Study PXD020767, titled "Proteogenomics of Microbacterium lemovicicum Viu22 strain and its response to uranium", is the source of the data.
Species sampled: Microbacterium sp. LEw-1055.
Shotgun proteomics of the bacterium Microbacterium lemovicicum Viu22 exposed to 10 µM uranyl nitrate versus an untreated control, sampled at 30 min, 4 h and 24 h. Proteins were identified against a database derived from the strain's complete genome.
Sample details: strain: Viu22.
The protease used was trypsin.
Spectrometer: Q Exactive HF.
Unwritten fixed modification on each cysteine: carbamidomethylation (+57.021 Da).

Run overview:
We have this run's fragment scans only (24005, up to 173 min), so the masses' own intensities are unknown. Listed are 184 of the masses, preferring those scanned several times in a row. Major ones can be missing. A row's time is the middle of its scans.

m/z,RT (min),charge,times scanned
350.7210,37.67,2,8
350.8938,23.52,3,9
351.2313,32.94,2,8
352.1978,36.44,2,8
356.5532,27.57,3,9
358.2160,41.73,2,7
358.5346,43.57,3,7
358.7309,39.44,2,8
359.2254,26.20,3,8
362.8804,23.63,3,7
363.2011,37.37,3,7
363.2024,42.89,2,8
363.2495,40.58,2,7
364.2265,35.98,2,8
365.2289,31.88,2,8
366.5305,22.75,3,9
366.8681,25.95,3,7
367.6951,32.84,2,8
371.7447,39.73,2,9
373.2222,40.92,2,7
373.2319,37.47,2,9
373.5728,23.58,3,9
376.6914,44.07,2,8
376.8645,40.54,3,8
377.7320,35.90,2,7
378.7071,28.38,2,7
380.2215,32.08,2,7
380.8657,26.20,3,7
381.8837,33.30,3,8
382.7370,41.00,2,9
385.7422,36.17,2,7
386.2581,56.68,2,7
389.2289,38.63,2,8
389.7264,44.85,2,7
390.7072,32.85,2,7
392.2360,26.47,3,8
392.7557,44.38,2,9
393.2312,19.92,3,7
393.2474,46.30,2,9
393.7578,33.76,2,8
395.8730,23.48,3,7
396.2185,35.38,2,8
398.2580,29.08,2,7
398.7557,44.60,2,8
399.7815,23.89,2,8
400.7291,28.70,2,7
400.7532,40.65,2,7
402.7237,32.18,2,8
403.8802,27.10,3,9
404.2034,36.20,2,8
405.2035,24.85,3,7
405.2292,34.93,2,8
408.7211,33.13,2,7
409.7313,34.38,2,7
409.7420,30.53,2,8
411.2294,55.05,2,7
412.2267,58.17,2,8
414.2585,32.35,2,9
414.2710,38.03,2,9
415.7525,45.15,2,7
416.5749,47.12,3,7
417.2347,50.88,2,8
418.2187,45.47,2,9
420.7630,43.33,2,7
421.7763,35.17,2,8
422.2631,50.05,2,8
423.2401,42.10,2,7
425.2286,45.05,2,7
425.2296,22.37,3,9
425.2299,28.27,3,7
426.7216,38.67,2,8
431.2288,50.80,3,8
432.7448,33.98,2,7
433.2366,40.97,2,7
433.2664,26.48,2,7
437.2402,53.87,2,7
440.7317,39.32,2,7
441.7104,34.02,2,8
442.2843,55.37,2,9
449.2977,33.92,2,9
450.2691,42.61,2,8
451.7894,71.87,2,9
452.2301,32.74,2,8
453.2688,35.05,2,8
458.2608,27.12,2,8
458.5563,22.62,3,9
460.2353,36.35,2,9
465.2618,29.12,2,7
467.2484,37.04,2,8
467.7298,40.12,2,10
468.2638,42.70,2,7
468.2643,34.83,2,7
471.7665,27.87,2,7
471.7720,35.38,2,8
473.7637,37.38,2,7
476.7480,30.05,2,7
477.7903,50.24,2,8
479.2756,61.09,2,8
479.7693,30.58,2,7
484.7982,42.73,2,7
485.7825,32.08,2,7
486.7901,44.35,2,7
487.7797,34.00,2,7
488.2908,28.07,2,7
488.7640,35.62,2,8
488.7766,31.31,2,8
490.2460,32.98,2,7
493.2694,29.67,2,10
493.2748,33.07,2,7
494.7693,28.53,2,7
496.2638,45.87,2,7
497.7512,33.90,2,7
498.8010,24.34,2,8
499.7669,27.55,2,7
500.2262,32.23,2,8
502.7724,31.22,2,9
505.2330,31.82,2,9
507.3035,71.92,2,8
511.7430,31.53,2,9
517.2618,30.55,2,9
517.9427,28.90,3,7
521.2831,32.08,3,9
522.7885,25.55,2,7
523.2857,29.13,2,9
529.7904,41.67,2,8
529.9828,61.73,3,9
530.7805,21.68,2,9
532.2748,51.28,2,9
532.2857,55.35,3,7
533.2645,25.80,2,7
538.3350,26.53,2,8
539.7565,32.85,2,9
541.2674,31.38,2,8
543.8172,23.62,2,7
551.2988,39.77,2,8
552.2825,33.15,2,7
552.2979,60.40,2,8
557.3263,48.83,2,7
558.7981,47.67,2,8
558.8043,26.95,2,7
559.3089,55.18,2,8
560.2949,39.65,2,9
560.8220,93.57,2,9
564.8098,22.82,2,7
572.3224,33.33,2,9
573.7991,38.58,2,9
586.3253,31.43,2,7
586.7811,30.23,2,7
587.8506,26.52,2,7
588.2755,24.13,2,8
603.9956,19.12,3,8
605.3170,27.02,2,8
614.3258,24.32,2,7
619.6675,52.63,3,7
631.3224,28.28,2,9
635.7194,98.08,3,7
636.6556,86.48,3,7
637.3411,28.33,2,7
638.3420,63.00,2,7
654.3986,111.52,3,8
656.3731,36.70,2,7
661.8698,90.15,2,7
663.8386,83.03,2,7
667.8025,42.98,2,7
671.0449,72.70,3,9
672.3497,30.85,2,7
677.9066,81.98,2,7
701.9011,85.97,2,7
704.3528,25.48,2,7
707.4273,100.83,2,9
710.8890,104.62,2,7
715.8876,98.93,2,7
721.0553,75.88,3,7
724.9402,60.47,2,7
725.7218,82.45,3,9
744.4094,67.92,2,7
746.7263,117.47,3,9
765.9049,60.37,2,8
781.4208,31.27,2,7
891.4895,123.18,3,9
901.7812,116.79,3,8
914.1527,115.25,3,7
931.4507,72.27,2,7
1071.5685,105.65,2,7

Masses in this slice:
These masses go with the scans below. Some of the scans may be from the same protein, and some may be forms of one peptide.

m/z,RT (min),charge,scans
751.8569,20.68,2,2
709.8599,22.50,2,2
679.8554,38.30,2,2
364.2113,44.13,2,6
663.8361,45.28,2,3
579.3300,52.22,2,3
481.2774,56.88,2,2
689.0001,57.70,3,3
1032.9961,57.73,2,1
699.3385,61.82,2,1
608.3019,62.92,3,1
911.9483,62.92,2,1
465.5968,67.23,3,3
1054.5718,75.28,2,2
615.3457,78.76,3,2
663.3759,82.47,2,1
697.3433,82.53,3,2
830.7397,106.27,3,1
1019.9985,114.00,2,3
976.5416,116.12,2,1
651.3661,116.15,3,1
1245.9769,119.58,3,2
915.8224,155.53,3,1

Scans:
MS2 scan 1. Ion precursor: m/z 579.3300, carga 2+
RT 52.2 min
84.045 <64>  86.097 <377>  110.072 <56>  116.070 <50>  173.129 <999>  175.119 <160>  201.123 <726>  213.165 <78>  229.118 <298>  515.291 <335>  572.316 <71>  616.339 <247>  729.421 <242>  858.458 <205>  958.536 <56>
Potential peptides: {"SIVELTPAATR": 0.99}
What each peak is:
84.045 <64>[E-H2O immonium]  86.097 <377>[L/I immonium]  110.072 <56>[?]  116.070 <50>[?]  173.129 <999>[a2]  175.119 <160>[y1]  201.123 <726>[b2]  213.165 <78>[?]  229.118 <298>[VE internal]  515.291 <335>[y5]  572.316 <71>[?]  616.339 <247>[y6]  729.421 <242>[y7]  858.458 <205>[y8]  958.536 <56>[?]

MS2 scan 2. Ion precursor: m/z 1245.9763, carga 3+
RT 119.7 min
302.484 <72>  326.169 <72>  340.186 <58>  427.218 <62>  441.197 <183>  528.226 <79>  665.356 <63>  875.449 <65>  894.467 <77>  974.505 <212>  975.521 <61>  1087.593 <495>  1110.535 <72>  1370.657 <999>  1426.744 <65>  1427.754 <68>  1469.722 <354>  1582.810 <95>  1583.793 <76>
Potential peptides: {"LHGGPLDGQVLPLESPDLDSLIVPYSETQVVYER": 0.90}
What each peak is:
302.484 <72>[?]  326.169 <72>[PLD internal]  340.186 <58>[PLE internal]  427.218 <62>[PLES internal]  441.197 <183>[PDLD internal]  528.226 <79>[PDLDS internal]  665.356 <63>[y5]  875.449 <65>[b9]  894.467 <77>[y7]  974.505 <212>[b10]  975.521 <61>[?]  1087.593 <495>[b11]  1110.535 <72>[y9]  1370.657 <999>[y11]  1426.744 <65>[b14]  1427.754 <68>[b14 M+1]  1469.722 <354>[y12]  1582.810 <95>[y13]  1583.793 <76>[?]

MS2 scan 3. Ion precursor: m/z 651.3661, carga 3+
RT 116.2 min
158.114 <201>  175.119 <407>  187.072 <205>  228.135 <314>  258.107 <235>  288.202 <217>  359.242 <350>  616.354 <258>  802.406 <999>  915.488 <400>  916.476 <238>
Potential peptides: {"LNLNLLGEAVLGEQEALR": 0.90}
What each peak is:
158.114 <201>[?]  175.119 <407>[y1]  187.072 <205>[GE internal]  228.135 <314>[b2]  258.107 <235>[EQ internal]  288.202 <217>[y2]  359.242 <350>[y3]  616.354 <258>[?]  802.406 <999>[y7]  915.488 <400>[y8]  916.476 <238>[?]

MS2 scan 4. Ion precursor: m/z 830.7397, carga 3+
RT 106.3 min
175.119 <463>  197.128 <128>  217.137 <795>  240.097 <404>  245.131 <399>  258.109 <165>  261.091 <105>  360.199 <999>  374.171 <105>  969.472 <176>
Potential peptides: {"LMEQLGFLDDPADRLGMLDGQR": 0.35}
What each peak is:
175.119 <463>[y1]  197.128 <128>[?]  217.137 <795>[a2]  240.097 <404>[EQ-H2O internal]  245.131 <399>[b2]  258.109 <165>[EQ internal]  261.091 <105>[ME internal]  360.199 <999>[y3]  374.171 <105>[b3]  969.472 <176>[?]

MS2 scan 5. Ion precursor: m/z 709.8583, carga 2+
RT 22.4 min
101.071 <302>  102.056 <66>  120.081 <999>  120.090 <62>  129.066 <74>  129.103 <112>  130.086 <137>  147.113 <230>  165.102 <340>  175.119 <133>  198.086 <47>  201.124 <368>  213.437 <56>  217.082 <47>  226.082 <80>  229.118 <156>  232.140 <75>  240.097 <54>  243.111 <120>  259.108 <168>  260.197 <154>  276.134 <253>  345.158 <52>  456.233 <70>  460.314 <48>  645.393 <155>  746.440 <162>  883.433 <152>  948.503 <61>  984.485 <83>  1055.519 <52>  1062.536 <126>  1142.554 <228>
Potential peptides: {"VEQNSDTGQTVIK": 0.99}
What each peak is:
101.071 <302>[Q immonium]  102.056 <66>[E immonium]  120.081 <999>[?]  120.090 <62>[?]  129.066 <74>[?]  129.103 <112>[y1-H2O]  130.086 <137>[y1-NH3]  147.113 <230>[y1]  165.102 <340>[?]  175.119 <133>[?]  198.086 <47>[?]  201.124 <368>[a2]  213.437 <56>[?]  217.082 <47>[?]  226.082 <80>[?]  229.118 <156>[b2]  232.140 <75>[?]  240.097 <54>[?]  243.111 <120>[?]  259.108 <168>[?]  260.197 <154>[y2]  276.134 <253>[?]  345.158 <52>[?]  456.233 <70>[?]  460.314 <48>[y4]  645.393 <155>[y6]  746.440 <162>[y7]  883.433 <152>[?]  948.503 <61>[y9]  984.485 <83>[?]  1055.519 <52>[?]  1062.536 <126>[y10]  1142.554 <228>[?]

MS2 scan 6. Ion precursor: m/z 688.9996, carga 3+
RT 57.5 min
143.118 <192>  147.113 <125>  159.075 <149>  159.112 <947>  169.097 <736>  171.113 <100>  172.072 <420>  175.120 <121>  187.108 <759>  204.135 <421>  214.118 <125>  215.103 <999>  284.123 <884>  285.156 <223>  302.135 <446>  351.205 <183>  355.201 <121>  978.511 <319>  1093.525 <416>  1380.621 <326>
Potential peptides: {"VDSVNGLSAEDAGDRVEFGK": 0.90}
What each peak is:
143.118 <192>[GL-CO internal]  147.113 <125>[y1]  159.075 <149>[SA internal]  159.112 <947>[?]  169.097 <736>[?]  171.113 <100>[GL internal]  172.072 <420>[NG internal]  175.120 <121>[?]  187.108 <759>[a2]  204.135 <421>[y2]  214.118 <125>[VN internal]  215.103 <999>[b2]  284.123 <884>[b3-H2O]  285.156 <223>[NGL internal]  302.135 <446>[b3]  351.205 <183>[y3]  355.201 <121>[?]  978.511 <319>[y9]  1093.525 <416>[y10]  1380.621 <326>[y13]

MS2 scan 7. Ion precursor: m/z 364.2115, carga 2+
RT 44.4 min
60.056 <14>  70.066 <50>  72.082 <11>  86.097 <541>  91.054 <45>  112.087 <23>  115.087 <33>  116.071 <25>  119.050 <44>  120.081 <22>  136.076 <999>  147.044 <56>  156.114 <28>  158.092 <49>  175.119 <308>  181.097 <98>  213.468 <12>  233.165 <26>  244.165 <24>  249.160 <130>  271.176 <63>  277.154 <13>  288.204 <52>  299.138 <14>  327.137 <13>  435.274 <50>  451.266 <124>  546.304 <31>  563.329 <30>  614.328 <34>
Potential peptides: no confident match

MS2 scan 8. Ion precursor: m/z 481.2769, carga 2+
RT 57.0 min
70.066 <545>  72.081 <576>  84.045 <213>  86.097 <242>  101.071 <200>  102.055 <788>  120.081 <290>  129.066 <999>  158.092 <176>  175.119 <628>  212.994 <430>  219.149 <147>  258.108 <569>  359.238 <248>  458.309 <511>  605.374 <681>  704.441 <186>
Potential peptides: {"AGEVFVAIR": 0.99}
What each peak is:
70.066 <545>[?]  72.081 <576>[V immonium]  84.045 <213>[E-H2O immonium]  86.097 <242>[L/I immonium]  101.071 <200>[a2]  102.055 <788>[E immonium]  120.081 <290>[F immonium]  129.066 <999>[b2]  158.092 <176>[y1-NH3]  175.119 <628>[y1]  212.994 <430>[?]  219.149 <147>[?]  258.108 <569>[b3]  359.238 <248>[y3]  458.309 <511>[y4]  605.374 <681>[y5]  704.441 <186>[y6]

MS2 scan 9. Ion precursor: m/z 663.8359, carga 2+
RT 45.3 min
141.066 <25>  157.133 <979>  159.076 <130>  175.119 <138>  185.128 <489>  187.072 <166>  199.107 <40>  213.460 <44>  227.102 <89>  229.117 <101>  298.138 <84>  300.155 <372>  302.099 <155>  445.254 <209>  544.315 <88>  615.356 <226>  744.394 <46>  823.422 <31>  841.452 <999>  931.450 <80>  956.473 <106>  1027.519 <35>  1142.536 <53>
Potential peptides: {"ALDADPEAVGAAAR": 0.99}
What each peak is:
141.066 <25>[?]  157.133 <979>[a2]  159.076 <130>[DA-CO internal]  175.119 <138>[y1]  185.128 <489>[b2]  187.072 <166>[DA internal]  199.107 <40>[PE-CO internal]  213.460 <44>[?]  227.102 <89>[PE internal]  229.117 <101>[LD internal]  298.138 <84>[PEA internal]  300.155 <372>[b3]  302.099 <155>[DAD internal]  445.254 <209>[y5]  544.315 <88>[y6]  615.356 <226>[y7]  744.394 <46>[y8]  823.422 <31>[?]  841.452 <999>[y9]  931.450 <80>[?]  956.473 <106>[y10]  1027.519 <35>[y11]  1142.536 <53>[y12]

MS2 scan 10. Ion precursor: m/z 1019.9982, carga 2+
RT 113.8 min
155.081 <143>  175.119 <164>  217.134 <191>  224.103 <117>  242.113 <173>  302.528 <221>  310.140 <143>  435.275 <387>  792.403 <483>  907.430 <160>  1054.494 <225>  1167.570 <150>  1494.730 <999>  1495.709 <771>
Potential peptides: {"VGSGPFPTELFDANGDFLR": 0.90}
What each peak is:
155.081 <143>[GP internal]  175.119 <164>[y1]  217.134 <191>[?]  224.103 <117>[SGP-H2O internal]  242.113 <173>[SGP internal]  302.528 <221>[?]  310.140 <143>[?]  435.275 <387>[y3]  792.403 <483>[y7]  907.430 <160>[y8]  1054.494 <225>[y9]  1167.570 <150>[y10]  1494.730 <999>[y13]  1495.709 <771>[?]

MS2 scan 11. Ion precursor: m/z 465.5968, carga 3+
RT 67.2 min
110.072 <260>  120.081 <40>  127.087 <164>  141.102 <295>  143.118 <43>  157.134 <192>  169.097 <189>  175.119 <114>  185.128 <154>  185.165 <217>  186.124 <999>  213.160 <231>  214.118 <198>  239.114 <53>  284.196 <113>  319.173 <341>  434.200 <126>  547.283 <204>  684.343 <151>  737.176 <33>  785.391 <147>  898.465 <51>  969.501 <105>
Potential peptides: {"NVVLALTHLDGSR": 0.99}
What each peak is:
110.072 <260>[H immonium]  120.081 <40>[?]  127.087 <164>[?]  141.102 <295>[?]  143.118 <43>[?]  157.134 <192>[LA-CO internal]  169.097 <189>[?]  175.119 <114>[y1]  185.128 <154>[LA internal]  185.165 <217>[VL-CO internal]  186.124 <999>[a2]  213.160 <231>[VL internal]  214.118 <198>[b2]  239.114 <53>[TH internal]  284.196 <113>[VLA internal]  319.173 <341>[y3]  434.200 <126>[y4]  547.283 <204>[y5]  684.343 <151>[y6]  737.176 <33>[?]  785.391 <147>[y7]  898.465 <51>[y8]  969.501 <105>[y9]

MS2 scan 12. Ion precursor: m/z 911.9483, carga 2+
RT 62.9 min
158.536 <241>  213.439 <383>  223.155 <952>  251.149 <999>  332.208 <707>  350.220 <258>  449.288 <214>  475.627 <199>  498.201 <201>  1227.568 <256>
Potential peptides: {"HLVVFPMYTQNGSSSR": 0.60}
What each peak is:
158.536 <241>[?]  213.439 <383>[?]  223.155 <952>[a2]  251.149 <999>[b2]  332.208 <707>[b3-H2O]  350.220 <258>[b3]  449.288 <214>[b4]  475.627 <199>[?]  498.201 <201>[?]  1227.568 <256>[?]

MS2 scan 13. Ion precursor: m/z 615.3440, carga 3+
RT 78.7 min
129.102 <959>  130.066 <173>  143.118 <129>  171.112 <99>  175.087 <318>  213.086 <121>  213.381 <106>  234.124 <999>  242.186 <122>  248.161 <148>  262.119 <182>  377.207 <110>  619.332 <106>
Potential peptides: {"NFLLKNPDIAVEIETK": 0.90}
What each peak is:
129.102 <959>[y1-H2O]  130.066 <173>[?]  143.118 <129>[AV-CO internal]  171.112 <99>[AV internal]  175.087 <318>[?]  213.086 <121>[PD internal]  213.381 <106>[?]  234.124 <999>[a2]  242.186 <122>[LK internal]  248.161 <148>[y2]  262.119 <182>[b2]  377.207 <110>[y3]  619.332 <106>[y5]

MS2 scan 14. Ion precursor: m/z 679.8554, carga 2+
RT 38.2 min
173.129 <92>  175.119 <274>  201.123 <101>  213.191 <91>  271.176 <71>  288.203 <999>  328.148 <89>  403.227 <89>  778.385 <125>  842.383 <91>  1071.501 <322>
Potential peptides: {"SLLGQEGRDDLR": 0.90}
What each peak is:
173.129 <92>[a2]  175.119 <274>[y1]  201.123 <101>[b2]  213.191 <91>[?]  271.176 <71>[y2-NH3]  288.203 <999>[y2]  328.148 <89>[?]  403.227 <89>[y3]  778.385 <125>[?]  842.383 <91>[?]  1071.501 <322>[b10]

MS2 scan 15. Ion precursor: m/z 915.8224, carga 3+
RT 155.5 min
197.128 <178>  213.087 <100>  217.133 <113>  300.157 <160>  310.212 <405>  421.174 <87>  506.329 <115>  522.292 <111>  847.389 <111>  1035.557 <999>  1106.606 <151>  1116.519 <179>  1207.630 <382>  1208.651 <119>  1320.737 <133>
Potential peptides: {"IADAYADAPDLPVLLTAPFFVEALGR": 0.60}
What each peak is:
197.128 <178>[PV internal]  213.087 <100>[PD internal]  217.133 <113>[?]  300.157 <160>[b3]  310.212 <405>[LPV internal]  421.174 <87>[ADAY internal]  506.329 <115>[?]  522.292 <111>[PDLPV internal]  847.389 <111>[?]  1035.557 <999>[y9]  1106.606 <151>[y10]  1116.519 <179>[b11]  1207.630 <382>[y11]  1208.651 <119>[?]  1320.737 <133>[y12]

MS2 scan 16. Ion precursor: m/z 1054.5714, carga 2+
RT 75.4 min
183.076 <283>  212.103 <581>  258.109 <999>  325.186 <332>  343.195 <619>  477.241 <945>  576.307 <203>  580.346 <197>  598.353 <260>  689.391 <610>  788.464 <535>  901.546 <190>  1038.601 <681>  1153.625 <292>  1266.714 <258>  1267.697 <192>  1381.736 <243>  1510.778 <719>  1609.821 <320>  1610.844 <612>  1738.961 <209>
Potential peptides: {"EAGIKVEDIDHIVLVGGSTR": 0.99}
What each peak is:
183.076 <283>[b2-H2O]  212.103 <581>[?]  258.109 <999>[b3]  325.186 <332>[?]  343.195 <619>[?]  477.241 <945>[y5]  576.307 <203>[y6]  580.346 <197>[b6-H2O]  598.353 <260>[b6]  689.391 <610>[y7]  788.464 <535>[y8]  901.546 <190>[y9]  1038.601 <681>[y10]  1153.625 <292>[y11]  1266.714 <258>[y12]  1267.697 <192>[?]  1381.736 <243>[y13]  1510.778 <719>[y14]  1609.821 <320>[?]  1610.844 <612>[?]  1738.961 <209>[?]

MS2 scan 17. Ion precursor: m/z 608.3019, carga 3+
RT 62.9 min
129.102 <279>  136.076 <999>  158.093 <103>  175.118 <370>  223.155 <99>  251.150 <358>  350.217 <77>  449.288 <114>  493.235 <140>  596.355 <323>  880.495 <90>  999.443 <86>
Potential peptides: {"HLVVFPMYTQNGSSSR": 0.90}
What each peak is:
129.102 <279>[?]  136.076 <999>[Y immonium]  158.093 <103>[y1-NH3]  175.118 <370>[y1]  223.155 <99>[a2]  251.150 <358>[b2]  350.217 <77>[b3]  449.288 <114>[b4]  493.235 <140>[y5]  596.355 <323>[b5]  880.495 <90>[?]  999.443 <86>[y9]

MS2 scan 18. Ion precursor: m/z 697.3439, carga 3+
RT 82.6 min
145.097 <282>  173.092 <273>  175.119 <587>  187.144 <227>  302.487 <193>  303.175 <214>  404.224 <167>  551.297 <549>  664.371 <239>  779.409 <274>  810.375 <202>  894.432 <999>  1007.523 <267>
Potential peptides: {"TADAHATAATATLDDLFTGAR": 0.99}
What each peak is:
145.097 <282>[a2]  173.092 <273>[b2]  175.119 <587>[y1]  187.144 <227>[?]  302.487 <193>[?]  303.175 <214>[y3]  404.224 <167>[y4]  551.297 <549>[y5]  664.371 <239>[y6]  779.409 <274>[y7]  810.375 <202>[b9]  894.432 <999>[y8]  1007.523 <267>[y9]

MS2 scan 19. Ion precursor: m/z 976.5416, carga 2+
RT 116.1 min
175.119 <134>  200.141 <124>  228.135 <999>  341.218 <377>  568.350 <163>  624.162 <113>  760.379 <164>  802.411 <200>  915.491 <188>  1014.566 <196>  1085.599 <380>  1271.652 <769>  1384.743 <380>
The same neutral mass as scan 3, at another charge and at about the same time. The peaks in common include that scan's b2, y1, y7 and y8.
Potential peptides: {"LNLNLLGEAVLGEQEALR": 0.99}
What each peak is:
175.119 <134>[y1]  200.141 <124>[a2]  228.135 <999>[b2]  341.218 <377>[b3]  568.350 <163>[b5]  624.162 <113>[?]  760.379 <164>[?]  802.411 <200>[y7]  915.491 <188>[y8]  1014.566 <196>[y9]  1085.599 <380>[y10]  1271.652 <769>[y12]  1384.743 <380>[y13]

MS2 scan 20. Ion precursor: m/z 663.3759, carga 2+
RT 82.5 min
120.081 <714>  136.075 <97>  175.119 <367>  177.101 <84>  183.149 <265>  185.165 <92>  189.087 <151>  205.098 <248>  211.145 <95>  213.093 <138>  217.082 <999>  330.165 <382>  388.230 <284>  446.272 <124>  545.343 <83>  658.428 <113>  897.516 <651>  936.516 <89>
Potential peptides: {"SEIVPLLADAAAR": 0.90}
What each peak is:
120.081 <714>[?]  136.075 <97>[?]  175.119 <367>[y1]  177.101 <84>[?]  183.149 <265>[PL-CO internal]  185.165 <92>[?]  189.087 <151>[a2]  205.098 <248>[?]  211.145 <95>[PL internal]  213.093 <138>[?]  217.082 <999>[b2]  330.165 <382>[b3]  388.230 <284>[y4]  446.272 <124>[?]  545.343 <83>[?]  658.428 <113>[?]  897.516 <651>[y9]  936.516 <89>[?]
Likely also present: FGADDYLVLSAR (2+), giving b2 205.098, y4 446.272, y5 545.343, y6 658.428, y8 936.516

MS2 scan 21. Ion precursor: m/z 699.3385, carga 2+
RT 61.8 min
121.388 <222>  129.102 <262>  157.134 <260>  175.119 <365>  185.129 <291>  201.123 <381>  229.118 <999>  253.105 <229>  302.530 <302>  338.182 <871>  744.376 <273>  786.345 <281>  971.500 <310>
Potential peptides: {"VELAAQGEFDYR": 0.90}
What each peak is:
121.388 <222>[?]  129.102 <262>[?]  157.134 <260>[LA-CO internal]  175.119 <365>[y1]  185.129 <291>[LA internal]  201.123 <381>[a2]  229.118 <999>[b2]  253.105 <229>[?]  302.530 <302>[?]  338.182 <871>[y2]  744.376 <273>[?]  786.345 <281>[y6]  971.500 <310>[?]

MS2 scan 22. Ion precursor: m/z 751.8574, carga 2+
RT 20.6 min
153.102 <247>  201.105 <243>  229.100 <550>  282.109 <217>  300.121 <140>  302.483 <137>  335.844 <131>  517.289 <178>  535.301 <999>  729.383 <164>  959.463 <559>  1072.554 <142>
Potential peptides: {"DSPMLTEGHPGPHK": 0.90}
What each peak is:
153.102 <247>[?]  201.105 <243>[PM-CO internal]  229.100 <550>[PM internal]  282.109 <217>[b3-H2O]  300.121 <140>[b3]  302.483 <137>[?]  335.844 <131>[?]  517.289 <178>[?]  535.301 <999>[y5]  729.383 <164>[y7]  959.463 <559>[y9]  1072.554 <142>[y10]

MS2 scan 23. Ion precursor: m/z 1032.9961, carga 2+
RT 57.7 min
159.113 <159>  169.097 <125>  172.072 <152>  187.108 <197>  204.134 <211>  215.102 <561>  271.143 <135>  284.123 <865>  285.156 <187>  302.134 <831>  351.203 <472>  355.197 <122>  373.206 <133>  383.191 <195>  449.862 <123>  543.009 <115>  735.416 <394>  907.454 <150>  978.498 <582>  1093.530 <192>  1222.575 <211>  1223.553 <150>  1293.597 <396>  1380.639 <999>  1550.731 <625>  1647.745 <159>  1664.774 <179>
The same neutral mass as scan 6, at another charge and at about the same time. The peaks in common include scan 6's b2, b3, y2, y3, y9, y10 and y13.
Potential peptides: {"VDSVNGLSAEDAGDRVEFGK": 0.99}
What each peak is:
159.113 <159>[?]  169.097 <125>[?]  172.072 <152>[NG internal]  187.108 <197>[a2]  204.134 <211>[y2]  215.102 <561>[b2]  271.143 <135>[?]  284.123 <865>[b3-H2O]  285.156 <187>[NGL internal]  302.134 <831>[b3]  351.203 <472>[y3]  355.197 <122>[?]  373.206 <133>[?]  383.191 <195>[b4-H2O]  449.862 <123>[?]  543.009 <115>[?]  735.416 <394>[y6]  907.454 <150>[y8]  978.498 <582>[y9]  1093.530 <192>[y10]  1222.575 <211>[y11]  1223.553 <150>[?]  1293.597 <396>[y12]  1380.639 <999>[y13]  1550.731 <625>[y15]  1647.745 <159>[y16-NH3]  1664.774 <179>[y16]

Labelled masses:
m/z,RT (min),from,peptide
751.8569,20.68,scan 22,DSPMLTEGHPGPHK
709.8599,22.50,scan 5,VEQNSDTGQTVIK
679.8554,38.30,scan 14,SLLGQEGRDDLR
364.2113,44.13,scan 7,unlabelled
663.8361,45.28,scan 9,ALDADPEAVGAAAR
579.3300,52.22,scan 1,SIVELTPAATR
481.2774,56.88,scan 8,AGEVFVAIR
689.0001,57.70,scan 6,VDSVNGLSAEDAGDRVEFGK
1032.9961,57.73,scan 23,VDSVNGLSAEDAGDRVEFGK
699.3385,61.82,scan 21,VELAAQGEFDYR
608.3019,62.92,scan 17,HLVVFPMYTQNGSSSR
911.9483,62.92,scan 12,HLVVFPMYTQNGSSSR (uncertain)
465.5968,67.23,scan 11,NVVLALTHLDGSR
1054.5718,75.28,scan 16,EAGIKVEDIDHIVLVGGSTR
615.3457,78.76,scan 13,NFLLKNPDIAVEIETK
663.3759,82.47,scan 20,SEIVPLLADAAAR
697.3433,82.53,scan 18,TADAHATAATATLDDLFTGAR
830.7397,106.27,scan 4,LMEQLGFLDDPADRLGMLDGQR (only a guess)
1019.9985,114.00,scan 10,VGSGPFPTELFDANGDFLR
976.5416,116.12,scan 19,LNLNLLGEAVLGEQEALR
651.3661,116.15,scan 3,LNLNLLGEAVLGEQEALR
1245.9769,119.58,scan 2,LHGGPLDGQVLPLESPDLDSLIVPYSETQVVYER
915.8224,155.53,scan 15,IADAYADAPDLPVLLTAPFFVEALGR (uncertain)